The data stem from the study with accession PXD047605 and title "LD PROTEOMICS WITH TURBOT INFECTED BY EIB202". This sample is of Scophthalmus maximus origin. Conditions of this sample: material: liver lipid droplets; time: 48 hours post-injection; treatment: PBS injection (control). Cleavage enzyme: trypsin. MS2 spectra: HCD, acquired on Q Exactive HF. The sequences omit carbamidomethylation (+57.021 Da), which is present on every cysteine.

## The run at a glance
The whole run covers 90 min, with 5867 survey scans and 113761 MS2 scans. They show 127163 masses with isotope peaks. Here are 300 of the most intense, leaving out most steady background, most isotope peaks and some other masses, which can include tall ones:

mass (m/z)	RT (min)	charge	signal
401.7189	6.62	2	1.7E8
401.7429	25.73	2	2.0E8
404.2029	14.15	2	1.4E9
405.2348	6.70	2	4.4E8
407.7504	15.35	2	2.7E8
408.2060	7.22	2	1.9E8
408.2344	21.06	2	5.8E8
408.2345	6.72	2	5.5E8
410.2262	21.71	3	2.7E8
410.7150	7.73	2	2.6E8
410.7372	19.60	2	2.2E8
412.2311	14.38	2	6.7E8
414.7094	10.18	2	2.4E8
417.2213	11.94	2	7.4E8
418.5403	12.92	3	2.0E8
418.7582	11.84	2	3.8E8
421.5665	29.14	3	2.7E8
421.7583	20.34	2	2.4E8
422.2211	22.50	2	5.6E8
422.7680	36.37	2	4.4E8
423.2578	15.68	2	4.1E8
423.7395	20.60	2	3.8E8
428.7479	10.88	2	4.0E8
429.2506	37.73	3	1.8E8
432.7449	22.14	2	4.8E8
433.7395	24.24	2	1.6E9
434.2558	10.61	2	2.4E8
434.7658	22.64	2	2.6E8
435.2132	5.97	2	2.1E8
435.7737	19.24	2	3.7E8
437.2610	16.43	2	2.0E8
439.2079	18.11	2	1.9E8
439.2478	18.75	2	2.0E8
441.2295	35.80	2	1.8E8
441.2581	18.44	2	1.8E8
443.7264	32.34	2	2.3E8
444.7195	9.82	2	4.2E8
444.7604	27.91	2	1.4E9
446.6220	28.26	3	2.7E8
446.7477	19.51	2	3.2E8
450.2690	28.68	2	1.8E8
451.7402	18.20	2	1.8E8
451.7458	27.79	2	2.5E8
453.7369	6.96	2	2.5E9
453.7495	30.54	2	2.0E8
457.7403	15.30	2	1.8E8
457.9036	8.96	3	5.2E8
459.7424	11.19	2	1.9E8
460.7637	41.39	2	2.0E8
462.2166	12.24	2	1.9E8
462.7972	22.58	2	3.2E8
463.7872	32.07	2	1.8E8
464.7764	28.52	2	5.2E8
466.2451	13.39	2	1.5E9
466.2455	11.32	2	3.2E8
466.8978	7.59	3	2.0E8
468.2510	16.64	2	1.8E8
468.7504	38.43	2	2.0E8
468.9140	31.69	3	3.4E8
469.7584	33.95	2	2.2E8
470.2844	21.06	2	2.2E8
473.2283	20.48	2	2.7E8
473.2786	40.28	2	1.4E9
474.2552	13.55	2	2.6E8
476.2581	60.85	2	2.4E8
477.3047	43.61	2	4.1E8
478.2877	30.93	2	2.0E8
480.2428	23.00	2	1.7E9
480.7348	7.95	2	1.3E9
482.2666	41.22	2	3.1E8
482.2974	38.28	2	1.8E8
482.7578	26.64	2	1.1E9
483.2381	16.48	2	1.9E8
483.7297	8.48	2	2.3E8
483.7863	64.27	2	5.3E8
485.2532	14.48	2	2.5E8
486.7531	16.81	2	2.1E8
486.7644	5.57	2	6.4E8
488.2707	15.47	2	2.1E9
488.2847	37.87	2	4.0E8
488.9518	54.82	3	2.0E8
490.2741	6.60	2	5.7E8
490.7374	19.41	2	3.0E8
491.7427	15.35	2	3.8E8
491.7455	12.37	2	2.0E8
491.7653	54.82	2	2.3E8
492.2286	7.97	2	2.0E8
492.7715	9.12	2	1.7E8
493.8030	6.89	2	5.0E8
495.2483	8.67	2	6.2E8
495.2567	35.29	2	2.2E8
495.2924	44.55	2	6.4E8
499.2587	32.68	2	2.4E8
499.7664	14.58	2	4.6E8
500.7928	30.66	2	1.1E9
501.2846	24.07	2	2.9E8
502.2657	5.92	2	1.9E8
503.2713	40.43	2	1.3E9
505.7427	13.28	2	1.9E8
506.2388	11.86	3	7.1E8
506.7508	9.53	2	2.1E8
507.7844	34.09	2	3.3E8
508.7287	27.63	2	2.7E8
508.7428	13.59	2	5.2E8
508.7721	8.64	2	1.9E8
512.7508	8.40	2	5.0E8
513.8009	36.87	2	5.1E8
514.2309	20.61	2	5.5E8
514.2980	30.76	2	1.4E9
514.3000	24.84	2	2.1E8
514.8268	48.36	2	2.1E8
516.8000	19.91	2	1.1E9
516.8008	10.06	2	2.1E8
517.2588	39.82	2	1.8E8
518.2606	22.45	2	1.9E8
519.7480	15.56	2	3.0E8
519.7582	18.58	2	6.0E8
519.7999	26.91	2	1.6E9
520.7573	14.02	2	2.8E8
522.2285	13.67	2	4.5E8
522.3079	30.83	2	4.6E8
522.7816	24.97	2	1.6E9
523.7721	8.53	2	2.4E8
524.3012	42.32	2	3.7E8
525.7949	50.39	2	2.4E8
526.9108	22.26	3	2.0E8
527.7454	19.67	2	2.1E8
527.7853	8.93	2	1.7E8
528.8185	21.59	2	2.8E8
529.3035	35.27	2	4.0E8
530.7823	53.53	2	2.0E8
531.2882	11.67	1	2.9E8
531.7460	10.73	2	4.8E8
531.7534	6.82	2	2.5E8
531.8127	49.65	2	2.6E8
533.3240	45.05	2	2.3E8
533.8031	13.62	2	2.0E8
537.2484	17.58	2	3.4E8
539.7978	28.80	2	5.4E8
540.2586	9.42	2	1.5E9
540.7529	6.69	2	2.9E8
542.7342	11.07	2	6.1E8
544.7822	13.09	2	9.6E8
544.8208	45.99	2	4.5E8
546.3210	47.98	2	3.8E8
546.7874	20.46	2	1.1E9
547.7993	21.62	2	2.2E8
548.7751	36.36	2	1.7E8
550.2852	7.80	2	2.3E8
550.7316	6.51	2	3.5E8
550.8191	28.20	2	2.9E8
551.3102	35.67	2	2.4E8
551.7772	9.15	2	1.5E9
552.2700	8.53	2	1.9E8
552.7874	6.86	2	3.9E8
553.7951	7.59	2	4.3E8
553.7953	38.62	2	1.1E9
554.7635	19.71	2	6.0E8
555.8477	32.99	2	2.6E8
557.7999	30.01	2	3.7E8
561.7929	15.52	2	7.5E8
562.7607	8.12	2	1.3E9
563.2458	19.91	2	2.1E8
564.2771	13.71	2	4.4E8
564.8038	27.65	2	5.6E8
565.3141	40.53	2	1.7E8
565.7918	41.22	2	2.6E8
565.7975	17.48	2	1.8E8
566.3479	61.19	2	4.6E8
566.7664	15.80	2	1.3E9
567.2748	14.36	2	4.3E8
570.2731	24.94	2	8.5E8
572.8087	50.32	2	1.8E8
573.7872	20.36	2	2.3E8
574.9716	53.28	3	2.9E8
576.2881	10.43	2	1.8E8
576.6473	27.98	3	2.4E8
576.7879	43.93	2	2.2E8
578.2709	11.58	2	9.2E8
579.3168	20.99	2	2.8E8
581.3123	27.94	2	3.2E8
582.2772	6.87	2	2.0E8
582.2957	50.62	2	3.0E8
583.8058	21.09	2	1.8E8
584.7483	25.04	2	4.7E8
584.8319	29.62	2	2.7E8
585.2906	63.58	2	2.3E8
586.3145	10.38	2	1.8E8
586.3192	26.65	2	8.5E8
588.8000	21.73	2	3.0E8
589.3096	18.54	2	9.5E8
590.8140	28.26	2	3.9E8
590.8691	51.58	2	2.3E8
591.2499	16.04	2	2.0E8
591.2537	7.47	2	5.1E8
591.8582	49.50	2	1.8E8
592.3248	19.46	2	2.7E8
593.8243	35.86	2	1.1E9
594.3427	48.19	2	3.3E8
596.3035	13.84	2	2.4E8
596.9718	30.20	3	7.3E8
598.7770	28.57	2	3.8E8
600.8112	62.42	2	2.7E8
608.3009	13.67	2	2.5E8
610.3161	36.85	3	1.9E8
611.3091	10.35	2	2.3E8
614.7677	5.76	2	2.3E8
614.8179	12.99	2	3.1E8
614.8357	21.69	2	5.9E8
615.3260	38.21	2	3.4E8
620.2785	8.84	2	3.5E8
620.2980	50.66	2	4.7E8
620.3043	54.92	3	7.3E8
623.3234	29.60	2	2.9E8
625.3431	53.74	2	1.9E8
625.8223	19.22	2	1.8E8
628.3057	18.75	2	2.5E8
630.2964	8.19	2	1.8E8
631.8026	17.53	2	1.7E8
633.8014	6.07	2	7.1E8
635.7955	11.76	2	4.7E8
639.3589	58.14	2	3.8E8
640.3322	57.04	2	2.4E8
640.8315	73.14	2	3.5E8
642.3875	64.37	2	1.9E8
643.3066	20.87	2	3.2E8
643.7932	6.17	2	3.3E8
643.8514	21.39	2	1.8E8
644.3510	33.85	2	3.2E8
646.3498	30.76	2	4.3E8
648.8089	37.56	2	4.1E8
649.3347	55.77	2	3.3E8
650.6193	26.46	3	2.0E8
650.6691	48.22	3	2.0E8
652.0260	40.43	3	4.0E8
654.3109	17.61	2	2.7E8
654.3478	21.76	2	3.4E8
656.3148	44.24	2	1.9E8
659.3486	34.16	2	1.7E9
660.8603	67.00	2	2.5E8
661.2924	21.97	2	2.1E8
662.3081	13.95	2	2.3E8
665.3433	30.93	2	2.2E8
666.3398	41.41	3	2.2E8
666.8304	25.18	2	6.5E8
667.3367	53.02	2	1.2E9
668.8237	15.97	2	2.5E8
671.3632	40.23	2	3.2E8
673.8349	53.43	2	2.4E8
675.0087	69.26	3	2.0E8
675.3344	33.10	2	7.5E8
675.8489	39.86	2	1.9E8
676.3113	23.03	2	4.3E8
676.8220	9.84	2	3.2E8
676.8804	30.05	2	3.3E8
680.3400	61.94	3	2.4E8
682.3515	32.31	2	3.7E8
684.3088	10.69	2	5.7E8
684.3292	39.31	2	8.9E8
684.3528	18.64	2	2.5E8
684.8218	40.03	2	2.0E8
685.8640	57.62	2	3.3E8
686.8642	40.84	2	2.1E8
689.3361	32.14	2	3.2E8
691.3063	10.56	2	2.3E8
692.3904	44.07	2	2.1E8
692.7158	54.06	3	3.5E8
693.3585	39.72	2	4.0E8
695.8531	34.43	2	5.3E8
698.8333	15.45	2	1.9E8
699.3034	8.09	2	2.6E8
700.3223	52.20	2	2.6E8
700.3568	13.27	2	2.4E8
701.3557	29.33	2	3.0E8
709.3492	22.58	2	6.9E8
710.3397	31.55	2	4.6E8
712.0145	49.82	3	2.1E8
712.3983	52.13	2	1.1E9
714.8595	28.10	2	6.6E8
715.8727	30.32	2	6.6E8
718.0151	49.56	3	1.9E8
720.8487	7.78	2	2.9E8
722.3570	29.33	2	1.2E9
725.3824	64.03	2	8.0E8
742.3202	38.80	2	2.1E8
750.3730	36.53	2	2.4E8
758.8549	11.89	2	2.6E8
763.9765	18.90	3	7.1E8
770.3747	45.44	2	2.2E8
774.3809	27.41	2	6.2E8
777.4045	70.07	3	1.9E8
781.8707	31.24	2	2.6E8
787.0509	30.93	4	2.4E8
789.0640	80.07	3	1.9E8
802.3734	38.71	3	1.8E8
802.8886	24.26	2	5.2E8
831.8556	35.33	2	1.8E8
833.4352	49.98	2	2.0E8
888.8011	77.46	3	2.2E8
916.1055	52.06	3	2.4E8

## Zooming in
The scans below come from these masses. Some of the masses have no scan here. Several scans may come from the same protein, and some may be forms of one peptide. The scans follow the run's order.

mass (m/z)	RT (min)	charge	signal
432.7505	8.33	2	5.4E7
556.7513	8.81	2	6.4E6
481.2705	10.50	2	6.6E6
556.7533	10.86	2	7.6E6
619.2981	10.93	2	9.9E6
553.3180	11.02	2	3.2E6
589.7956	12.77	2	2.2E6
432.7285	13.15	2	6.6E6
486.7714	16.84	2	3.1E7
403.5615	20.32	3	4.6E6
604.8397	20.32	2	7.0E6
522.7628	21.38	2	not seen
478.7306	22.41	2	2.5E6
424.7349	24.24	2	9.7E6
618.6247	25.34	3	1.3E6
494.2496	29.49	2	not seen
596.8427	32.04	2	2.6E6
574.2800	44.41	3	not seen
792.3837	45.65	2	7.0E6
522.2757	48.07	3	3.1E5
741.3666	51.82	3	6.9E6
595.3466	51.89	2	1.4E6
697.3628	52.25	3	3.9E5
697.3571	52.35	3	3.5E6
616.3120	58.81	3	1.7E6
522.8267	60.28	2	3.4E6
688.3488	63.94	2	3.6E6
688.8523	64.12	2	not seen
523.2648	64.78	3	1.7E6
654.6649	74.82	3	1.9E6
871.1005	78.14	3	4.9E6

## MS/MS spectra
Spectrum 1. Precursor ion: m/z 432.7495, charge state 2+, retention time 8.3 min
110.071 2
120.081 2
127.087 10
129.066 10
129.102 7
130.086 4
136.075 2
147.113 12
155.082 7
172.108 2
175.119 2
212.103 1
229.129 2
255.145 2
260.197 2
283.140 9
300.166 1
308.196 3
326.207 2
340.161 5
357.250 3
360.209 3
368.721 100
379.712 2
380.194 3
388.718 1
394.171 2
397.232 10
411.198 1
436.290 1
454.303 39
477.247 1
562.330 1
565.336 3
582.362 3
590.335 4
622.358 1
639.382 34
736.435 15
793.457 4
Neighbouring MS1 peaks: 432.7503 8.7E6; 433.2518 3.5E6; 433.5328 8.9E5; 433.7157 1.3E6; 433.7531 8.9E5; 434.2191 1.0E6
Marked peaks:
mz,ion
147.113,y1
260.197,y2
357.250,y3
454.303,y4
582.362,y5
639.382,y6
736.435,y7
368.721,y7 2+
793.457,y8
397.232,y8 2+
129.066,b2
283.140,b4
411.198,b5
129.102,y1-H2O
130.086,y1-NH3
436.290,y4-H2O
565.336,y5-NH3
622.358,y6-NH3
360.209,y7-NH3 2+
388.718,y8-NH3 2+
394.171,b5-NH3
255.145,a4
127.087,internal GP-CO
155.082,internal GP
212.103,internal GPG
308.196,internal PPI
340.161,internal GPGQ
380.194,internal PGQP
477.247,internal PGQPP
Interpretation: AGPGQPPIK (0.99)
Source protein: Hydroxysteroid dehydrogenase-like protein 2 (F2P81_016373, A0A6A4SHX1)

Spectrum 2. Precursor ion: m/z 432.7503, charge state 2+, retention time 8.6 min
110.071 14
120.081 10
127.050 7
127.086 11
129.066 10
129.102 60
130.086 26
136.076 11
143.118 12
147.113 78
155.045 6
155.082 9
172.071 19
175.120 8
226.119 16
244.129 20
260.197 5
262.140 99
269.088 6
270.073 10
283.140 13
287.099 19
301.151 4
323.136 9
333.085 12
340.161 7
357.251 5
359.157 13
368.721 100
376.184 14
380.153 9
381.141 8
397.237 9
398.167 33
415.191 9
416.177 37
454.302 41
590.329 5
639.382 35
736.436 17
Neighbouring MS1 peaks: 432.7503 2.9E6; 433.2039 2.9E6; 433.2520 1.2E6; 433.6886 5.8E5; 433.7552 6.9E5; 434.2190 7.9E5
The same precursor as scan 1 and at about the same time. Shared peaks include that scan's b4, y1, y2, y3, y4, y6, y7 and y7 2+.
Marked peaks:
mz,ion
147.113,y1
260.197,y2
357.251,y3
454.302,y4
639.382,y6
736.436,y7
368.721,y7 2+
129.066,b2
226.119,b3
283.140,b4
129.102,y1-H2O
130.086,y1-NH3
127.086,internal GP-CO
155.082,internal GP
340.161,internal GPGQ
590.329,internal PGQPPI
Interpretation: AGPGQPPIK (0.99)
Source protein: Hydroxysteroid dehydrogenase-like protein 2 (F2P81_016373, A0A6A4SHX1)

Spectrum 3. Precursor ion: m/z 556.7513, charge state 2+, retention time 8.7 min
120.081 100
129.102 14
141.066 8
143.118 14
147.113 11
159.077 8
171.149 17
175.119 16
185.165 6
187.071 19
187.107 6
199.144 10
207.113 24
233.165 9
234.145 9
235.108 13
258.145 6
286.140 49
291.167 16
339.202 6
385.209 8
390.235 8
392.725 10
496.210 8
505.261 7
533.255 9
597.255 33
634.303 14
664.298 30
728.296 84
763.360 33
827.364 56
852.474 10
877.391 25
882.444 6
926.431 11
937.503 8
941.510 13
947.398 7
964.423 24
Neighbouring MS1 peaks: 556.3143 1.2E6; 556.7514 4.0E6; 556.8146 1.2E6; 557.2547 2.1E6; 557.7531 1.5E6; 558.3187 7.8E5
Marked peaks:
mz,ion
147.113,y1
234.145,y2
496.210,y4
597.255,y5
728.296,y6
827.364,y7
926.431,y8
187.071,b2
286.140,b3
385.209,b4
129.102,y1-H2O
533.255,y5-CH4SO
664.298,y6-CH4SO
159.077,a2
258.145,a3
Interpretation: ADVVMTM[+15.9949]DSK (0.99)
Source protein: Hydroxysteroid dehydrogenase-like protein 2 (F2P81_016373, A0A6A4SHX1)

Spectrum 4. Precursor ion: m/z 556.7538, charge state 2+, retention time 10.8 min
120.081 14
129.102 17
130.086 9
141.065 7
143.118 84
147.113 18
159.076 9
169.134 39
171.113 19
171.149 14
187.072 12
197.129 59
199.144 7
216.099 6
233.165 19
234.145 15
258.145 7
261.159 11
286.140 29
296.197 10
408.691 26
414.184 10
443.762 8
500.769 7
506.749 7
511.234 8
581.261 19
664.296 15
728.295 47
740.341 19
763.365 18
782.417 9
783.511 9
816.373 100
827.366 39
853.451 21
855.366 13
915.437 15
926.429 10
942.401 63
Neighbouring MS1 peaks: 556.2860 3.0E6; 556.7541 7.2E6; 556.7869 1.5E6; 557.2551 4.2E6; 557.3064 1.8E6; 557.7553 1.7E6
Same precursor as scan 3, but 2 min later. A modification may sit on another residue here, which would move the fragments between the two sites. Recurring here: scan 3's b2, b3, y1, y2, y6, y7 and y8.
Marked peaks:
mz,ion
147.113,y1
234.145,y2
581.261,y5
728.295,y6
827.366,y7
414.184,y7 2+
926.429,y8
187.072,b2
286.140,b3
129.102,y1-H2O
130.086,y1-NH3
664.296,y6-CH4SO
763.365,y7-CH4SO
159.076,a2
258.145,a3
Interpretation: ADVVM[+15.9949]TMDSK (0.98)
Source protein: Hydroxysteroid dehydrogenase-like protein 2 (F2P81_016373, A0A6A4SHX1)

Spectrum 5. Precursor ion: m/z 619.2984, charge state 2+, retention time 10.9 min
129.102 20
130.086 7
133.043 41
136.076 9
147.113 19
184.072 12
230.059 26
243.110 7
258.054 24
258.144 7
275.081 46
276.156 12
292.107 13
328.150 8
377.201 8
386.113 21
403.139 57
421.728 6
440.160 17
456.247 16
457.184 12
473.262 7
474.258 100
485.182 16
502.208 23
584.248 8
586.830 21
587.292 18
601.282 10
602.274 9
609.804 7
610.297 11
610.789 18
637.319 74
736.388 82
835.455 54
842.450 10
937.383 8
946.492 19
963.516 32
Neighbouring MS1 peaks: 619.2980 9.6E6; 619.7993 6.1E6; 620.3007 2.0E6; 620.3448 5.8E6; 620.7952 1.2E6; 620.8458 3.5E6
Marked peaks:
mz,ion
147.113,y1
276.156,y2
377.201,y3
474.258,y4
637.319,y5
736.388,y6
835.455,y7
963.516,y8
275.081,b2
403.139,b3
502.208,b4
601.282,b5
129.102,y1-H2O
130.086,y1-NH3
258.144,y2-H2O
456.247,y4-H2O
946.492,y8-NH3
258.054,b2-NH3
386.113,b3-NH3
485.182,b4-NH3
584.248,b5-NH3
133.043,a1
610.297,precursor-H2O 2+
610.789,precursor-NH3 2+
243.110,internal NQ
328.150,internal PTE
136.076,imm. Y
Interpretation: CNQVVYPTEK (0.99)
Source protein: LIM and SH3 domain protein 1 (SMAX5B_011143, A0A2U9CRW7)

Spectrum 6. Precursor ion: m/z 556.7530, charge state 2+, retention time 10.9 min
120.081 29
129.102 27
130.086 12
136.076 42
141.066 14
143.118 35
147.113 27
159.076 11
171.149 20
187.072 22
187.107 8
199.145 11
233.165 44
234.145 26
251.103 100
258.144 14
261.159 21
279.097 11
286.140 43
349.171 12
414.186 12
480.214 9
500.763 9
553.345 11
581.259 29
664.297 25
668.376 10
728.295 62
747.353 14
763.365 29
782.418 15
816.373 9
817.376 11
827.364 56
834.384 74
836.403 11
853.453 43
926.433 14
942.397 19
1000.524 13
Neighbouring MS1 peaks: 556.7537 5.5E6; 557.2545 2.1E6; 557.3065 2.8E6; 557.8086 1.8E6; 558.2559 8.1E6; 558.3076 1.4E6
Same precursor as scan 4 and at about the same time. Shared peaks include that scan's b3, y1, y2, y5, y6, y7, y7 2+ and y8.
Marked peaks:
mz,ion
147.113,y1
234.145,y2
349.171,y3
480.214,y4
581.259,y5
728.295,y6
827.364,y7
414.186,y7 2+
926.433,y8
187.072,b2
286.140,b3
129.102,y1-H2O
130.086,y1-NH3
664.297,y6-CH4SO
763.365,y7-CH4SO
159.076,a2
258.144,a3
Interpretation: ADVVM[+15.9949]TMDSK (0.99)
Source protein: Hydroxysteroid dehydrogenase-like protein 2 (F2P81_016373, A0A6A4SHX1)

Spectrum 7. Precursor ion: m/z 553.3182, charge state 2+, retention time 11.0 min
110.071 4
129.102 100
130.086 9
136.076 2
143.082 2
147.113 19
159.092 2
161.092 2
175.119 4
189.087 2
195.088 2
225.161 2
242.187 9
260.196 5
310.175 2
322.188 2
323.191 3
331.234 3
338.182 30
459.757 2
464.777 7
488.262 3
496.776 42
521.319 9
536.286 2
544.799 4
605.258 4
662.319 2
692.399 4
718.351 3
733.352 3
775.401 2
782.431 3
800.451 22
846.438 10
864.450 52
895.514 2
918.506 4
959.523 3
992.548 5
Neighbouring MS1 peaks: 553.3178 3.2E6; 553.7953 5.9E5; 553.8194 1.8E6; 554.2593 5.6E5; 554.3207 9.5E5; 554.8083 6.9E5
Marked peaks:
mz,ion
147.113,y1
260.196,y2
331.234,y3
692.399,y6
864.450,y8
992.548,y9
496.776,y9 2+
242.187,b2
662.319,b6
775.401,b7
846.438,b8
959.523,b9
129.102,y1-H2O
130.086,y1-NH3
800.451,y8-CH4SO
464.777,y9-CH4SO 2+
488.262,y9-NH3 2+
225.161,b2-NH3
521.319,precursor-CH4SO 2+
544.799,precursor-NH3 2+
Interpretation: IKGDM[+15.9949]TLAIK (0.99)
Source protein: Hydroxysteroid dehydrogenase-like protein 2 (F2P81_016373, A0A6A4SHX1)

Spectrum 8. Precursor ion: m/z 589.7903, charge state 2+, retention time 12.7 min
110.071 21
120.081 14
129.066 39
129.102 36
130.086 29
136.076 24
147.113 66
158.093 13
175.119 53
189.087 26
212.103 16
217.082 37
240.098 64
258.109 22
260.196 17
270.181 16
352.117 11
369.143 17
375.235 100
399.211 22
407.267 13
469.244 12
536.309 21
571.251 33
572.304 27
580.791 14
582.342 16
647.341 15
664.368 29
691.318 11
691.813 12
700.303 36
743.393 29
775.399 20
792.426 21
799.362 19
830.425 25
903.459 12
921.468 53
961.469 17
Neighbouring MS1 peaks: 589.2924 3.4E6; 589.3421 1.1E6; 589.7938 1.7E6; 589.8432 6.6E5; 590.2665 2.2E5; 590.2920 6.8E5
Marked peaks:
mz,ion
147.113,y1
260.196,y2
407.267,y3
536.309,y4
664.368,y5
792.426,y6
921.468,y7
258.109,b2
129.102,y1-H2O
130.086,y1-NH3
647.341,y5-NH3
775.399,y6-NH3
903.459,y7-H2O
240.098,b2-H2O
369.143,b3-H2O
120.081,imm. F
Interpretation: EQEQQEFIK (0.99)
Source protein: Small ribosomal subunit protein mS26 (SMAX5B_008997, A0A2U9CHG3)

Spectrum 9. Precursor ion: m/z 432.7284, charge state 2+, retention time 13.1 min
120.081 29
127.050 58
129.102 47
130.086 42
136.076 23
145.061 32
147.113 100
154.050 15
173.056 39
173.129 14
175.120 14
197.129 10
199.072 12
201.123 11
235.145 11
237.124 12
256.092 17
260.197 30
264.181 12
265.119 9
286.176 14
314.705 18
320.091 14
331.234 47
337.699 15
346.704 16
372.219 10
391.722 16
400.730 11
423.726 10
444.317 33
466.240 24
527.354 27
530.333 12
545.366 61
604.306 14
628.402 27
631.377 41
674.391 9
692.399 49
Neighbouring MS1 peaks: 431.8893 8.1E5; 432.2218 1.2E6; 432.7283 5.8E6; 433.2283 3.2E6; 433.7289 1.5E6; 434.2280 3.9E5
Relative to scan 7, this peptide measures about 241.18 Da lighter. The peaks in common include scan 7's y1, y2, y3 and y6.
Marked peaks:
mz,ion
147.113,y1
260.197,y2
331.234,y3
444.317,y4
545.366,y5
692.399,y6
346.704,y6 2+
173.056,b2
320.091,b3
129.102,y1-H2O
130.086,y1-NH3
527.354,y5-H2O
264.181,y5-H2O 2+
628.402,y6-CH4SO
674.391,y6-H2O
314.705,y6-CH4SO 2+
337.699,y6-H2O 2+
256.092,b3-CH4SO
145.061,a2
400.730,precursor-CH4SO 2+
423.726,precursor-H2O 2+
286.176,internal TLA
Interpretation: GDM[+15.9949]TLAIK (0.99)
Source protein: Hydroxysteroid dehydrogenase-like protein 2 (F2P81_016373, A0A6A4SHX1)

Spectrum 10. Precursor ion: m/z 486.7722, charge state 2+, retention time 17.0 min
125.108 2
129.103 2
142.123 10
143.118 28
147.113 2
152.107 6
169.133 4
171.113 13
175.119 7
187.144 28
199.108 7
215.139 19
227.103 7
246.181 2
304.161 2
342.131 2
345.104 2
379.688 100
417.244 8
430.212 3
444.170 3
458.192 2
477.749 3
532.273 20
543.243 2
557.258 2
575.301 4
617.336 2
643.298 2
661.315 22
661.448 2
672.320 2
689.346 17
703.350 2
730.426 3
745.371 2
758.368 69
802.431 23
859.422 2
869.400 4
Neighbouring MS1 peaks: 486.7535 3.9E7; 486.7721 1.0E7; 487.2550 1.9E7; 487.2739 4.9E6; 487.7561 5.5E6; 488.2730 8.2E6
Marked peaks:
mz,ion
147.113,y1
246.181,y2
575.301,y5
689.346,y6
802.431,y7
171.113,b2
129.103,y1-H2O
672.320,y6-NH3
143.118,a2
345.104,internal NDD
444.170,internal NDDV
458.192,internal INDD
Interpretation: AVINDDVVK (0.99)
Source protein: Hydroxysteroid dehydrogenase-like protein 2 (F2P81_016373, A0A6A4SHX1)
Another precursor seems to contribute: LTPEDIER (2+, m/z 486.75): y1 175.119, b2 215.139, y2 304.161, y3 417.244, y4 532.273, y5 661.315, y6 758.368

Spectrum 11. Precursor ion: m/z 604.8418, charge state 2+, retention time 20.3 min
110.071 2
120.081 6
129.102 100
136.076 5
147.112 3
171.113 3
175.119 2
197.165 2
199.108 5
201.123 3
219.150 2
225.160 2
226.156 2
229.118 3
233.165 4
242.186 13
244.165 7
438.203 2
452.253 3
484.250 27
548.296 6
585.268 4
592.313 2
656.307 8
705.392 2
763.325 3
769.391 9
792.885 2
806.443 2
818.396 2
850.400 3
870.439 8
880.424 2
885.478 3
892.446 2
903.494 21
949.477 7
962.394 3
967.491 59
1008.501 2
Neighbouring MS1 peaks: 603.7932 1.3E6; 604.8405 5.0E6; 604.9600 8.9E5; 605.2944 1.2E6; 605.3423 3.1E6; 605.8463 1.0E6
Marked peaks:
mz,ion
147.112,y1
438.203,y4
585.268,y5
656.307,y6
769.391,y7
870.439,y8
967.491,y9
484.250,y9 2+
548.296,y10 2+
242.186,b2
129.102,y1-H2O
592.313,y6-CH4SO
705.392,y7-CH4SO
806.443,y8-CH4SO
903.494,y9-CH4SO
949.477,y9-H2O
452.253,y9-CH4SO 2+
225.160,b2-NH3
171.113,internal PT-CO
199.108,internal PT
226.156,internal KP
120.081,imm. F
Interpretation: LKPTLAFM[+15.9949]SGK (0.99)
Source protein: Hydroxysteroid dehydrogenase-like protein 2 (F2P81_016373, A0A6A4SHX1)

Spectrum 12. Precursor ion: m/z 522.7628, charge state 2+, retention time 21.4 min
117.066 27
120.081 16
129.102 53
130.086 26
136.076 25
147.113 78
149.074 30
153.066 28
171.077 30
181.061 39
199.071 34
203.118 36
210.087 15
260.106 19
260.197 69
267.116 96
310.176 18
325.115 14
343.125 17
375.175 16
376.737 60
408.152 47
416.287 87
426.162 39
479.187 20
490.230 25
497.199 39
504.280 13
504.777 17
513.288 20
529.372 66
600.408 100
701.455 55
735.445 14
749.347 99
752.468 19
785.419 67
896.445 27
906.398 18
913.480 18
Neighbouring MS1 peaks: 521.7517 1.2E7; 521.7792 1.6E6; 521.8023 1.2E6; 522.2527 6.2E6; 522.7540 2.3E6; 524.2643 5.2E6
Marked peaks:
mz,ion
147.113,y1
310.176,y2
785.419,y6
913.480,y7
260.106,b2
129.102,y1-H2O
130.086,y1-NH3
896.445,y7-NH3
120.081,imm. F
136.076,imm. Y
Interpretation: MQSQFLYK (0.99)
Source protein: LIM and SH3 domain protein 1 (SMAX5B_011143, A0A2U9CRW7)

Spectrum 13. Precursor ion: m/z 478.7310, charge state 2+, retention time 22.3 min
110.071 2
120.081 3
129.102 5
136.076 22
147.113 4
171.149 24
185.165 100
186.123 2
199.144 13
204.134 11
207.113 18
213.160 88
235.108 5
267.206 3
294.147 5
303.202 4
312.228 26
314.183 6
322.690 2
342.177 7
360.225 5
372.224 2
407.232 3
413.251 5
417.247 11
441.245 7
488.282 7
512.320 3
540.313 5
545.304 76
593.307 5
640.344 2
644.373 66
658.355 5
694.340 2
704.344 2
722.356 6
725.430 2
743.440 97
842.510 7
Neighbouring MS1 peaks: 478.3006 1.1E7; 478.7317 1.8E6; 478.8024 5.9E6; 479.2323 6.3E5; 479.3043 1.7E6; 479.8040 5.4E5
Marked peaks:
mz,ion
147.113,y1
294.147,y2
407.232,y3
593.307,y4
722.356,y5
235.108,b2
129.102,y1-H2O
658.355,y5-CH4SO
704.344,y5-H2O
207.113,a2
136.076,imm. Y
Interpretation: AYEWIM[+15.9949]K (0.90)
Source protein: SH3 domain-binding protein 5 (SMAX5B_016274, A0A2U9BLI8)
Another precursor seems to contribute: LVVVGAGGVGK (2+, m/z 478.30): y2 204.134, b2 213.160, y3 303.202, b3 312.228, y4 360.225, y5 417.247, y6 488.282, y7 545.304, y8 644.373, y9 743.440, y10 842.510

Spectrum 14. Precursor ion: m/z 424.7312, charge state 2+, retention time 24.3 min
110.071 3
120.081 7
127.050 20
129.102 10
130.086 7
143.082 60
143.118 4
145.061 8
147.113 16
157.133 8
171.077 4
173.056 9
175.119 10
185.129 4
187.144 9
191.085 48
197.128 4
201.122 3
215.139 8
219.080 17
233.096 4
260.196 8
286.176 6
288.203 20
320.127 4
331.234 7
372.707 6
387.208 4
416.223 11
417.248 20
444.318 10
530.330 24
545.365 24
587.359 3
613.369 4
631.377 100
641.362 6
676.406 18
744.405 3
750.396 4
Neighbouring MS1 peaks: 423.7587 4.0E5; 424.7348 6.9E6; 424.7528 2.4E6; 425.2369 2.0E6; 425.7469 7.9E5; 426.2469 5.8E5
Relative to scan 9, this peptide measures about 15.99 Da lighter. Recurring here: scan 9's b2, y1, y2, y3, y4 and y5. Shifted by that mass: that scan's y6 to 676.406.
Marked peaks:
mz,ion
147.113,y1
260.196,y2
331.234,y3
444.318,y4
545.365,y5
676.406,y6
173.056,b2
129.102,y1-H2O
130.086,y1-NH3
145.061,a2
286.176,internal TLA
Interpretation: GDMTLAIK (0.99)
Source protein: Hydroxysteroid dehydrogenase-like protein 2 (F2P81_016373, A0A6A4SHX1)
Another precursor seems to contribute: SMTIEIR (2+, m/z 425.23): y1 175.119, b2 219.080, y2 288.203, b3 320.127, y3 417.248, y4 530.330, y5 631.377

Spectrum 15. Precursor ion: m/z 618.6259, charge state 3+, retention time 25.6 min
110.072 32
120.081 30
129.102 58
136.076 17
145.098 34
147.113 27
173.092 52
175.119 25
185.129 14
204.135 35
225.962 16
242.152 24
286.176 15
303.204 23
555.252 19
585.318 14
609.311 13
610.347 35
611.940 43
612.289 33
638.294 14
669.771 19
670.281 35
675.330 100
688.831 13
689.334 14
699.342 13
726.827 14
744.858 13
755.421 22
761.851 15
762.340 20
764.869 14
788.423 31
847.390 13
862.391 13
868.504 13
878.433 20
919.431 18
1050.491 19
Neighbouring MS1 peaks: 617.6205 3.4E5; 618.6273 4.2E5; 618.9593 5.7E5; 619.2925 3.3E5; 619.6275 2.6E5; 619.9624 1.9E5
Marked peaks:
mz,ion
147.113,y1
204.135,y2
303.204,y3
675.330,y7
788.423,y8
1050.491,y10
173.092,b2
286.176,b3
919.431,b9
129.102,y1-H2O
145.098,a2
Interpretation: TAIQTAAM[+15.9949]DM[+15.9949]LGGEEVGK (0.99)
Source protein: Hydroxysteroid dehydrogenase-like protein 2 (F2P81_016373, A0A6A4SHX1)

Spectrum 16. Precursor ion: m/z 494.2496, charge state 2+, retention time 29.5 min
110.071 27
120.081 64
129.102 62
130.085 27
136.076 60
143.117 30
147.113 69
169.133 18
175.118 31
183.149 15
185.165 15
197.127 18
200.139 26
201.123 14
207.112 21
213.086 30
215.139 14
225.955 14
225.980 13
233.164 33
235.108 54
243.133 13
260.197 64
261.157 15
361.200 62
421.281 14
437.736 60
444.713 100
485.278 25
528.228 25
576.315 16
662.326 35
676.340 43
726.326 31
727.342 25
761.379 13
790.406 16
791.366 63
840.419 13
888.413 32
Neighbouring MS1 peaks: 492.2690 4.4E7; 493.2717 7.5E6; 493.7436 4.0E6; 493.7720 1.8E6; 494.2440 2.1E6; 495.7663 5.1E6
Marked peaks:
mz,ion
175.118,y1
361.200,y2
676.340,y5
791.366,y6
888.413,y7
444.713,y7 2+
197.127,b2
169.133,a2
528.228,internal PDSLD
Interpretation: VPDSLDWR (0.99)
Source protein: SH3 domain-binding protein 5 (SMAX5B_016274, A0A2U9BLI8)

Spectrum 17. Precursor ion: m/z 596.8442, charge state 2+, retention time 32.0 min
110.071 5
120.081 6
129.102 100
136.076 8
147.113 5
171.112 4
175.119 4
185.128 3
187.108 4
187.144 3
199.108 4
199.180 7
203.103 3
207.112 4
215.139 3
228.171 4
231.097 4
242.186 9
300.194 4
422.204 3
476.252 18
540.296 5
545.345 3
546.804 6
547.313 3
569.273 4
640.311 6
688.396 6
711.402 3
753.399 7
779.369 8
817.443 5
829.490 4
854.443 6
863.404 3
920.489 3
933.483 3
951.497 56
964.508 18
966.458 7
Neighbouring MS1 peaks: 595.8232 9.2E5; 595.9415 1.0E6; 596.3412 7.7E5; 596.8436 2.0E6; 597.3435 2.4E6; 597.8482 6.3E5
Relative to scan 11, this peptide measures about 16.00 Da lighter. Recurring here: that scan's b2 and y1. Moved by the same mass: that scan's y4 to 422.204, y5 to 569.273, y6 to 640.311, y7 to 753.399, y8 to 854.443.
Marked peaks:
mz,ion
147.113,y1
422.204,y4
569.273,y5
640.311,y6
753.399,y7
854.443,y8
951.497,y9
476.252,y9 2+
540.296,y10 2+
242.186,b2
129.102,y1-H2O
187.108,y2-NH3
933.483,y9-H2O
120.081,imm. F
Interpretation: LKPTLAFMSGK (0.99)
Source protein: Hydroxysteroid dehydrogenase-like protein 2 (F2P81_016373, A0A6A4SHX1)

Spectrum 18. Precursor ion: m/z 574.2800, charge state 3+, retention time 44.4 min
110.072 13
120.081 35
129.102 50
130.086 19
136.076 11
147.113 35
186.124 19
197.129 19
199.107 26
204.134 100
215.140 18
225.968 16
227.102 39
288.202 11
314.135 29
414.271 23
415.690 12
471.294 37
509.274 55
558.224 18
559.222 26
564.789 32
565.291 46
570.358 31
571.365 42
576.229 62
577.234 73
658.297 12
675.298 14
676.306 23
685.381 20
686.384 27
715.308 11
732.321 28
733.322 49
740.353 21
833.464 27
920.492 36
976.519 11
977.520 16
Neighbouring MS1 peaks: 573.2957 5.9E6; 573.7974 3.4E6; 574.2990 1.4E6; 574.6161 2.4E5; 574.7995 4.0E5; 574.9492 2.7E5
Marked peaks: none
Interpretation: unidentified

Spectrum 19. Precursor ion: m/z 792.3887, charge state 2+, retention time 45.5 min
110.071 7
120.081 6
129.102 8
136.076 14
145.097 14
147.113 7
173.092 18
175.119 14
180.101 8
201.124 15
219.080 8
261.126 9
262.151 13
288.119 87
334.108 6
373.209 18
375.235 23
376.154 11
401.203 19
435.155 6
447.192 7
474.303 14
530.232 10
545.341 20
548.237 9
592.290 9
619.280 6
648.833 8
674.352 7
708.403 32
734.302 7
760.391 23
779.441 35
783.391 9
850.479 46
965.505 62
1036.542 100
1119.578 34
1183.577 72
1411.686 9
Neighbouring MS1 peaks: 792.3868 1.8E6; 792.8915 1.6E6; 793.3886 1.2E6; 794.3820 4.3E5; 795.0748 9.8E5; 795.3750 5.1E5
Marked peaks:
mz,ion
175.119,y1
262.151,y2
375.235,y3
474.303,y4
545.341,y5
708.403,y6
779.441,y7
850.479,y8
965.505,y9
1036.542,y10
1183.577,y11
592.290,y11 2+
648.833,y12 2+
1411.686,y13
173.092,b2
288.119,b3
401.203,b4
548.237,b5
619.280,b6
734.302,b7
1119.578,y11-CH4SO
530.232,b5-H2O
145.097,a2
373.209,a4
760.391,precursor-CH4SO 2+
783.391,precursor-H2O 2+
201.124,internal LS
219.080,internal M[+15.9949]A
261.126,internal IM[+15.9949]
334.108,internal M[+15.9949]AD
376.154,internal DIM[+15.9949]
447.192,internal ADIM[+15.9949]
136.076,imm. Y
Interpretation: TADIM[+15.9949]ADAAYAVLSR (0.99)
Source protein: Hydroxysteroid dehydrogenase-like protein 2 (F2P81_016373, A0A6A4SHX1)

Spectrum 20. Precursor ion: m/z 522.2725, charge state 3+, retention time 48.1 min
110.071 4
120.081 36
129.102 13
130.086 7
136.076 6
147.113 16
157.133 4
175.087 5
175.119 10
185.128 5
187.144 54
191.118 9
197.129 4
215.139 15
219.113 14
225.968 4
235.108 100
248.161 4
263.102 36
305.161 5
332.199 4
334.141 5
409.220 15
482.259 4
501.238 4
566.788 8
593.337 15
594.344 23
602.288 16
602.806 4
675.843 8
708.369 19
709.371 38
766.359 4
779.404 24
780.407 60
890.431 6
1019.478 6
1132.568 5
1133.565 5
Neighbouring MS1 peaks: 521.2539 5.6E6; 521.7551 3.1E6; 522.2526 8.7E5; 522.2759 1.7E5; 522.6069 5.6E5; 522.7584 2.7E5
Marked peaks:
mz,ion
147.113,y1
248.161,y2
482.259,y4
890.431,y8
1019.478,y9
1132.568,y10
566.788,y10 2+
675.843,y12 2+
215.139,b2
129.102,y1-H2O
130.086,y1-NH3
501.238,y9-H2O 2+
197.129,b2-H2O
187.144,a2
332.199,internal LFA
110.071,imm. H
120.081,imm. F
1133.565,y10 13C
Interpretation: TLFALEDGHVSFTK (0.99)
Source protein: Large ribosomal subunit protein bL27m (mrpl27, A0A8D2ZIH8)
Another precursor seems to contribute: DFADAISFR (2+, m/z 521.25): y1 175.119, b2 263.102, b3 334.141, y3 409.220, y5 593.337, y6 708.369, y7 779.404

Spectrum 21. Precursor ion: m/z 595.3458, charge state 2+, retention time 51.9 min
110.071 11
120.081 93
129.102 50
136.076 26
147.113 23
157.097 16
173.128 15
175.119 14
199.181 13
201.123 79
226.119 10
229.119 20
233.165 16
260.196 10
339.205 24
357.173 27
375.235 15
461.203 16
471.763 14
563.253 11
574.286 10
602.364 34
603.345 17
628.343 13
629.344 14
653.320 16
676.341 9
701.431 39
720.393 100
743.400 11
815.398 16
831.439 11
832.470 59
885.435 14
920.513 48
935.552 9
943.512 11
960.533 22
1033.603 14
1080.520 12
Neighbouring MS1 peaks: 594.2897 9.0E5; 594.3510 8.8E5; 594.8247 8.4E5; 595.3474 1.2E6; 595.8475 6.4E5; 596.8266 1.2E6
Marked peaks:
mz,ion
147.113,y1
260.196,y2
720.393,y6
920.513,y8
1033.603,y9
157.097,b2
339.205,b4-H2O
129.102,a2
461.203,internal PYAE
574.286,internal PYAEI
136.076,imm. Y
Interpretation: GVISLPYAEIK (0.99)
Source protein: SH3 domain-binding protein 5 (SMAX5B_016274, A0A2U9BLI8)
Another precursor seems to contribute: DLQMVNISLR (2+, m/z 594.82): y1 175.119, b2 229.119, y3 375.235, y5 602.364, y6 701.431, y7 832.470, y8 960.533

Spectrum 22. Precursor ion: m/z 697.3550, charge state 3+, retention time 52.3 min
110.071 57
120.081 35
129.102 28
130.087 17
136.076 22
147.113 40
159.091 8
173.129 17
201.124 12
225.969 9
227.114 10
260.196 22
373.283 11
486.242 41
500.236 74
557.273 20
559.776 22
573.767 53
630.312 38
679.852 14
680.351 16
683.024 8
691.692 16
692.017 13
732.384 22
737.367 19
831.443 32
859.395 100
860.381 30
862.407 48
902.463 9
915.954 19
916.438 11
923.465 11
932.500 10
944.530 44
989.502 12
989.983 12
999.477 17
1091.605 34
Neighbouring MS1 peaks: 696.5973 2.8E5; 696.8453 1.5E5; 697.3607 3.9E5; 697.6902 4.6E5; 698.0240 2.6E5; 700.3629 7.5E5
Marked peaks:
mz,ion
147.113,y1
260.196,y2
373.283,y3
732.384,y6
831.443,y7
944.530,y8
1091.605,y9
557.273,b5
862.407,b8
999.477,b9
500.236,b9 2+
573.767,b10 2+
630.312,b11 2+
679.852,b12 2+
737.367,b13 2+
859.395,b15 2+
915.954,b16 2+
129.102,y1-H2O
130.087,y1-NH3
227.114,b2-NH3
691.692,precursor-NH3 3+
110.071,imm. H
120.081,imm. F
680.351,b12 2+ 13C
Interpretation: SRPTDFTGHFLVDEDILK (0.99)
Source protein: Hydroxysteroid dehydrogenase-like protein 2 (F2P81_016373, A0A6A4SHX1)

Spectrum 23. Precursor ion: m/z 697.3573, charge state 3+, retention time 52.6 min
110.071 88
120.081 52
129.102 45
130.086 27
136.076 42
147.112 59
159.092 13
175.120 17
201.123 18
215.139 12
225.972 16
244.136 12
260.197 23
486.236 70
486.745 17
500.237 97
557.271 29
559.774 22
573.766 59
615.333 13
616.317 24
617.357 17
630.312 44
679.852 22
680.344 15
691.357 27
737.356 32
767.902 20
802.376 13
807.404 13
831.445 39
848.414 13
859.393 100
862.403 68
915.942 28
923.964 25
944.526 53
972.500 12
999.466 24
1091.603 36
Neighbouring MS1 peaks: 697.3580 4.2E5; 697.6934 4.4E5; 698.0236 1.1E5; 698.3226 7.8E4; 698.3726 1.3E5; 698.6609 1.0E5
The same precursor as scan 22 and at about the same time. The peaks in common include that scan's b13 2+, b15 2+, b16 2+, y1, y2, y7, y8 and y9.
Marked peaks:
mz,ion
147.112,y1
260.197,y2
617.357,y5
831.445,y7
944.526,y8
1091.603,y9
923.964,y16 2+
244.136,b2
557.271,b5
862.403,b8
999.466,b9
500.237,b9 2+
573.766,b10 2+
630.312,b11 2+
679.852,b12 2+
737.356,b13 2+
859.393,b15 2+
915.942,b16 2+
129.102,y1-H2O
130.086,y1-NH3
691.357,precursor-H2O 3+
110.071,imm. H
120.081,imm. F
Interpretation: SRPTDFTGHFLVDEDILK (0.99)
Source protein: Hydroxysteroid dehydrogenase-like protein 2 (F2P81_016373, A0A6A4SHX1)

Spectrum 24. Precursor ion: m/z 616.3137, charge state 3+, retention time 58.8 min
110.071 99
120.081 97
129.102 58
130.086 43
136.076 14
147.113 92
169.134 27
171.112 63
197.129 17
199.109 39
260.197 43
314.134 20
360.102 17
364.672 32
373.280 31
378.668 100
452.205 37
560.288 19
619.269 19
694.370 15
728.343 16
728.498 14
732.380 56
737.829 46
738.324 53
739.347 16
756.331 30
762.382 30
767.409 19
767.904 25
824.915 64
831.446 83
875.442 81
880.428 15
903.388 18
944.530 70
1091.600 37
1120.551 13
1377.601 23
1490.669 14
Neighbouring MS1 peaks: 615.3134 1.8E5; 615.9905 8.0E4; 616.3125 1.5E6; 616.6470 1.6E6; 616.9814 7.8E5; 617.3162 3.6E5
Compared with scan 22, the neutral mass is about 243.12 Da lighter. Shared peaks include that scan's y1, y2, y3, y6, y7, y8 and y9. Moved by the same mass, divided by the ion's charge: that scan's b8 to 619.269 (b6 here), b9 2+ to 378.668 (b7 2+ here), b10 2+ to 452.205 (b8 2+ here), b15 2+ to 737.829 (b13 2+ here).
Marked peaks:
mz,ion
147.113,y1
260.197,y2
373.280,y3
732.380,y6
831.446,y7
944.530,y8
1091.600,y9
767.409,y13 2+
824.915,y14 2+
875.442,y15 2+
199.109,b2
314.134,b3
619.269,b6
756.331,b7
378.668,b7 2+
903.388,b8
452.205,b8 2+
737.829,b13 2+
129.102,y1-H2O
130.086,y1-NH3
738.324,b7-H2O
171.112,a2
360.102,internal DED
110.071,imm. H
120.081,imm. F
767.904,y13 2+ 13C
Interpretation: PTDFTGHFLVDEDILK (0.99)
Source protein: Hydroxysteroid dehydrogenase-like protein 2 (F2P81_016373, A0A6A4SHX1)

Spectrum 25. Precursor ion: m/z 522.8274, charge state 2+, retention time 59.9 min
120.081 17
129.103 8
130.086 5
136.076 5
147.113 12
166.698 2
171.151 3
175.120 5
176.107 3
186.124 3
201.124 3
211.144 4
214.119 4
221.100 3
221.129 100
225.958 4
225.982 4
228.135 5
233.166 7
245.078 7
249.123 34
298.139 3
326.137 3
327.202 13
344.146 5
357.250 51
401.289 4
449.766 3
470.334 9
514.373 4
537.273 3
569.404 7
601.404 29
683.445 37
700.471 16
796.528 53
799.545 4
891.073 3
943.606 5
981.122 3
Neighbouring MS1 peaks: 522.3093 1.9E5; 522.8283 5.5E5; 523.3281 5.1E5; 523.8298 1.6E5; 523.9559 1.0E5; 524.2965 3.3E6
Marked peaks:
mz,ion
147.113,y1
357.250,y3
470.334,y4
569.404,y5
683.445,y6
796.528,y7
943.606,y8
249.123,b2
129.103,y1-H2O
130.086,y1-NH3
221.129,a2
186.124,internal NV-CO
211.144,internal LP
214.119,internal NV
228.135,internal IN
327.202,internal INV
120.081,imm. F
Interpretation: TFINVLPLK (0.99)
Source protein: Large ribosomal subunit protein bL27m (mrpl27, A0A8D2ZIH8)

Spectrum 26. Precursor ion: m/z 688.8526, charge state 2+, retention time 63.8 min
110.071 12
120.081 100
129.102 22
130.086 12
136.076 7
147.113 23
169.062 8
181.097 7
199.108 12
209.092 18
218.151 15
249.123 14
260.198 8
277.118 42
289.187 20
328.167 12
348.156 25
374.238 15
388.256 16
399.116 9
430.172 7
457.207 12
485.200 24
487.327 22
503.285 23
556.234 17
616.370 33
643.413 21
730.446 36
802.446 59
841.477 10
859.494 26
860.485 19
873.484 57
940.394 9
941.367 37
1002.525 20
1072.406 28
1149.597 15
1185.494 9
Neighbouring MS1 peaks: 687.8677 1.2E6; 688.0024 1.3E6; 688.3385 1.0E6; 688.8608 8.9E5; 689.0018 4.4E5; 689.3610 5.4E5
Marked peaks:
mz,ion
147.113,y1
218.151,y2
289.187,y3
388.256,y4
503.285,y5
616.370,y6
802.446,y7
873.484,y8
1002.525,y9
1149.597,y10
129.102,y1-H2O
130.086,y1-NH3
209.092,b2-H2O
485.200,b4-H2O
556.234,b5-H2O
199.108,a2
249.123,internal FE-CO
277.118,internal FE
348.156,internal FEA
120.081,imm. F
Interpretation: EPFEAWLDVAAK isolated at M+1 (0.99)
Source protein: SH3 domain-binding protein 5 (SMAX5B_016274, A0A2U9BLI8)

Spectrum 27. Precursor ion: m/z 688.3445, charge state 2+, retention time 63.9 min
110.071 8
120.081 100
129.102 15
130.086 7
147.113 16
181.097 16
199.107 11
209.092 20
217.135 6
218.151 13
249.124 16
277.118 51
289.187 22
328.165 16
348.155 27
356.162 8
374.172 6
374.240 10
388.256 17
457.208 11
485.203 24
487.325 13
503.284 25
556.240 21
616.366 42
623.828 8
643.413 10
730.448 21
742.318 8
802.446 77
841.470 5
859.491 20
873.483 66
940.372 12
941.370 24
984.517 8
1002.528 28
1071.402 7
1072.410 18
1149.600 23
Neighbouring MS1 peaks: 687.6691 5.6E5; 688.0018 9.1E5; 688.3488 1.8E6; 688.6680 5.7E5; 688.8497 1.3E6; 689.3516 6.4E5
Marked peaks:
mz,ion
147.113,y1
218.151,y2
289.187,y3
388.256,y4
503.284,y5
616.366,y6
802.446,y7
873.483,y8
1002.528,y9
1149.600,y10
623.828,y11 2+
374.172,b3
129.102,y1-H2O
130.086,y1-NH3
984.517,y9-H2O
209.092,b2-H2O
356.162,b3-H2O
485.203,b4-H2O
556.240,b5-H2O
742.318,b6-H2O
199.107,a2
249.124,internal FE-CO
277.118,internal FE
348.155,internal FEA
120.081,imm. F
Interpretation: EPFEAWLDVAAK (0.90)
Source protein: SH3 domain-binding protein 5 (SMAX5B_016274, A0A2U9BLI8)

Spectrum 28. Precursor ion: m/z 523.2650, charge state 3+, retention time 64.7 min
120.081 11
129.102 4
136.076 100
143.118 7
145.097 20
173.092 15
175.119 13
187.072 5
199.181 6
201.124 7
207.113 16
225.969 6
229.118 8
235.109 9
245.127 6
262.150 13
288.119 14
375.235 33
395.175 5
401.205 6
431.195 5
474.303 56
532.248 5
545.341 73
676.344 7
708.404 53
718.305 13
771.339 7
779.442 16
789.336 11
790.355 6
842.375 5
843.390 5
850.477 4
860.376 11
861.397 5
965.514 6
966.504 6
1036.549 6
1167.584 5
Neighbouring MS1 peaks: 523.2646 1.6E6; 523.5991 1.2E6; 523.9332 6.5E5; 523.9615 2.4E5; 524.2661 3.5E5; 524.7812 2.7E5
Against scan 19, the neutral mass is about 15.99 Da lighter. The peaks in common include that scan's y3, y4, y5, y6, y7, y8, y9 and y10. Shifted by that mass: that scan's b5 to 532.248, b7 to 718.305, y11 to 1167.584.
Marked peaks:
mz,ion
175.119,y1
262.150,y2
375.235,y3
474.303,y4
545.341,y5
708.404,y6
779.442,y7
850.477,y8
965.514,y9
1036.549,y10
1167.584,y11
173.092,b2
288.119,b3
401.205,b4
532.248,b5
718.305,b7
789.336,b8
860.376,b9
245.127,y2-NH3
771.339,b8-H2O
842.375,b9-H2O
145.097,a2
187.072,internal AD
201.124,internal LS
207.113,internal AY-CO
229.118,internal DI
235.109,internal AY
431.195,internal ADIM
136.076,imm. Y
Interpretation: TADIMADAAYAVLSR (0.99)
Source protein: Hydroxysteroid dehydrogenase-like protein 2 (F2P81_016373, A0A6A4SHX1)

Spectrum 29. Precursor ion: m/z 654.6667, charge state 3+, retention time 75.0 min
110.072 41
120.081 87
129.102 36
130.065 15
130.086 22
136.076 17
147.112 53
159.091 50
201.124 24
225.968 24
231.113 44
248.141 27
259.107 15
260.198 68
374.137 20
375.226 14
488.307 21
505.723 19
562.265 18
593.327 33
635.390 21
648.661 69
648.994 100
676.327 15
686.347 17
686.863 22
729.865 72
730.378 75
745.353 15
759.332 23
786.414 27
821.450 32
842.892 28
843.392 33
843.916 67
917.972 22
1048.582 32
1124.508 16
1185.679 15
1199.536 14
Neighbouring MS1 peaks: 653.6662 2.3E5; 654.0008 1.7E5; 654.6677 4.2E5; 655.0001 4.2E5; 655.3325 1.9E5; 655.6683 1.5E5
Marked peaks:
mz,ion
147.112,y1
260.198,y2
375.226,y3
488.307,y4
821.450,y6
1048.582,y9
593.327,y10 2+
686.347,y12 2+
729.865,y13 2+
786.414,y14 2+
843.916,y15 2+
129.102,y1-H2O
130.086,y1-NH3
259.107,b2-NH3
374.137,b3-NH3
759.332,b7-H2O
505.723,b10-H2O 2+
1124.508,b11-NH3
562.265,b11-H2O 2+
842.892,b15-H2O 2+
843.392,b15-NH3 2+
248.141,a2
648.661,precursor-H2O 3+
648.994,precursor-NH3 3+
201.124,internal LS
110.072,imm. H
120.081,imm. F
159.091,imm. W
Interpretation: QFDLSGEHGGIWFLDLK (0.99)
Source protein: Hydroxysteroid dehydrogenase-like protein 2 (F2P81_016373, A0A6A4SHX1)

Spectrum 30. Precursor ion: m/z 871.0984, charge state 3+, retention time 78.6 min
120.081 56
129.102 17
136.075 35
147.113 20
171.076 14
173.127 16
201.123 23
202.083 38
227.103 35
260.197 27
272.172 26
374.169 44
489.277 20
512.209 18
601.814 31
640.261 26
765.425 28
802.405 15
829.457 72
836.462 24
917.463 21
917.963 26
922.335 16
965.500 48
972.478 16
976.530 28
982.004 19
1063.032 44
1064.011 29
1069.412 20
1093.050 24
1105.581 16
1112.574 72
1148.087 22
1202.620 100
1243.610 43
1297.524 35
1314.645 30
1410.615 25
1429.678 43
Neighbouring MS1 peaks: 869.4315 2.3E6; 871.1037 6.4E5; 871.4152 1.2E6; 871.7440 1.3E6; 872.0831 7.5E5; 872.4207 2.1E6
Marked peaks:
mz,ion
147.113,y1
260.197,y2
917.463,y16 2+
1063.032,y18 2+
1148.087,y20 2+
374.169,b4
129.102,y1-H2O
972.478,y17-H2O 2+
171.076,b2-H2O
120.081,imm. F
136.075,imm. Y
917.963,y16 2+ 13C
Interpretation: STQGIYQFDLSGEHGGIWFLDLK (0.90)
Source protein: Hydroxysteroid dehydrogenase-like protein 2 (F2P81_016373, A0A6A4SHX1)

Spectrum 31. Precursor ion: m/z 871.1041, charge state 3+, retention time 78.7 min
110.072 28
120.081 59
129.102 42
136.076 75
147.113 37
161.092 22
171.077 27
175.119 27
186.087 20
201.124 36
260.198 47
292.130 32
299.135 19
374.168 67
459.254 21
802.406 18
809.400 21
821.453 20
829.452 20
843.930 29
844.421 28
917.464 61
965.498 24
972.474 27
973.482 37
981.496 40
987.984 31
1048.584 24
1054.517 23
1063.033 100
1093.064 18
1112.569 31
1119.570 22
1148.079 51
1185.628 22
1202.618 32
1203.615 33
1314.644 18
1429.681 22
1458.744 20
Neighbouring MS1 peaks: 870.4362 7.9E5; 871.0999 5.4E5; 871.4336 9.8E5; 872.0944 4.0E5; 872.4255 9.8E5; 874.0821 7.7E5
The same precursor as scan 30 and at about the same time. Shared peaks include scan 30's b4, y1, y2, y16 2+, y18 2+ and y20 2+.
Marked peaks:
mz,ion
147.113,y1
260.198,y2
821.453,y6
1048.584,y9
1458.744,y13
843.930,y15 2+
917.464,y16 2+
981.496,y17 2+
1063.033,y18 2+
1119.570,y19 2+
1148.079,y20 2+
374.168,b4
129.102,y1-H2O
1054.517,y18-NH3 2+
171.077,b2-H2O
299.135,b3-H2O
161.092,a2
186.087,internal QG
201.124,internal LS
292.130,internal YQ
110.072,imm. H
120.081,imm. F
136.076,imm. Y
Interpretation: STQGIYQFDLSGEHGGIWFLDLK (0.99)
Source protein: Hydroxysteroid dehydrogenase-like protein 2 (F2P81_016373, A0A6A4SHX1)

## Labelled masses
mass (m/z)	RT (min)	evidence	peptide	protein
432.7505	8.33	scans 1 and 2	AGPGQPPIK	Hydroxysteroid dehydrogenase-like protein 2 (A0A6A4SHX1)
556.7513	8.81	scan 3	ADVVMTM[+15.9949]DSK	Hydroxysteroid dehydrogenase-like protein 2 (A0A6A4SHX1)
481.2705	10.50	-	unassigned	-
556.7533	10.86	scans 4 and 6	ADVVM[+15.9949]TMDSK	Hydroxysteroid dehydrogenase-like protein 2 (A0A6A4SHX1)
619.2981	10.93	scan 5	CNQVVYPTEK	LIM and SH3 domain protein 1 (A0A2U9CRW7)
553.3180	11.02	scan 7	IKGDM[+15.9949]TLAIK	Hydroxysteroid dehydrogenase-like protein 2 (A0A6A4SHX1)
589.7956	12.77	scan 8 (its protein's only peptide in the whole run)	EQEQQEFIK	Small ribosomal subunit protein mS26 (A0A2U9CHG3) (rests on one peptide)
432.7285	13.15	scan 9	GDM[+15.9949]TLAIK	Hydroxysteroid dehydrogenase-like protein 2 (A0A6A4SHX1)
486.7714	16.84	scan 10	AVINDDVVK	Hydroxysteroid dehydrogenase-like protein 2 (A0A6A4SHX1)
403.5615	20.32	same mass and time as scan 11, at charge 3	LKPTLAFM[+15.9949]SGK	Hydroxysteroid dehydrogenase-like protein 2 (A0A6A4SHX1)
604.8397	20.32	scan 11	LKPTLAFM[+15.9949]SGK	Hydroxysteroid dehydrogenase-like protein 2 (A0A6A4SHX1)
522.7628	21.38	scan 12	MQSQFLYK	LIM and SH3 domain protein 1 (A0A2U9CRW7)
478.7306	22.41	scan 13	AYEWIM[+15.9949]K	SH3 domain-binding protein 5 (A0A2U9BLI8)
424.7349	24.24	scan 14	GDMTLAIK	Hydroxysteroid dehydrogenase-like protein 2 (A0A6A4SHX1)
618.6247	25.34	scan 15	TAIQTAAM[+15.9949]DM[+15.9949]LGGEEVGK	Hydroxysteroid dehydrogenase-like protein 2 (A0A6A4SHX1)
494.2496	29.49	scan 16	VPDSLDWR	SH3 domain-binding protein 5 (A0A2U9BLI8)
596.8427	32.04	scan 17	LKPTLAFMSGK	Hydroxysteroid dehydrogenase-like protein 2 (A0A6A4SHX1)
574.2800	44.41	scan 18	unassigned	-
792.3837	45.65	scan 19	TADIM[+15.9949]ADAAYAVLSR	Hydroxysteroid dehydrogenase-like protein 2 (A0A6A4SHX1)
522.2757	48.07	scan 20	TLFALEDGHVSFTK	mrpl27
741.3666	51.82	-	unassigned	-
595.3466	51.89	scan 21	GVISLPYAEIK	SH3 domain-binding protein 5 (A0A2U9BLI8)
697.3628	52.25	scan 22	SRPTDFTGHFLVDEDILK	Hydroxysteroid dehydrogenase-like protein 2 (A0A6A4SHX1)
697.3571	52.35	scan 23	SRPTDFTGHFLVDEDILK	Hydroxysteroid dehydrogenase-like protein 2 (A0A6A4SHX1)
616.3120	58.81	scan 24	PTDFTGHFLVDEDILK	Hydroxysteroid dehydrogenase-like protein 2 (A0A6A4SHX1)
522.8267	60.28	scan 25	TFINVLPLK	mrpl27
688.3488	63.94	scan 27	EPFEAWLDVAAK	SH3 domain-binding protein 5 (A0A2U9BLI8)
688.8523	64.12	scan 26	EPFEAWLDVAAK isolated at M+1	SH3 domain-binding protein 5 (A0A2U9BLI8)
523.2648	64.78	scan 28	TADIMADAAYAVLSR	Hydroxysteroid dehydrogenase-like protein 2 (A0A6A4SHX1)
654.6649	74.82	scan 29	QFDLSGEHGGIWFLDLK	Hydroxysteroid dehydrogenase-like protein 2 (A0A6A4SHX1)
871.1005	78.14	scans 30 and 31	STQGIYQFDLSGEHGGIWFLDLK	Hydroxysteroid dehydrogenase-like protein 2 (A0A6A4SHX1)

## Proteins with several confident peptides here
- Scans 1, 2, 3, 4, 6, 7, 9, 10, 11, 14, 15, 17, 19, 22, 23, 24, 28, 29, 30 and 31: 12 peptides of Hydroxysteroid dehydrogenase-like protein 2 (F2P81_016373, A0A6A4SHX1). These scans cover residues 196-213, 217-247, 316-347, 353-371, 381-391 and 394-403 of its 640 residues.
- Scans 5 and 12: 2 peptides of LIM and SH3 domain protein 1 (SMAX5B_011143, A0A2U9CRW7). These scans cover residues 8-17 and 80-87 of its 266 residues.
- Scans 13, 16, 21, 26 and 27: 4 peptides of SH3 domain-binding protein 5 (SMAX5B_016274, A0A2U9BLI8). These scans cover residues 501-523, 796-803 and 868-874 of its 1015 residues.
- Scans 20 and 25: 2 peptides of Large ribosomal subunit protein bL27m (mrpl27, A0A8D2ZIH8). These scans cover residues 132-145 and 173-181 of its 194 residues.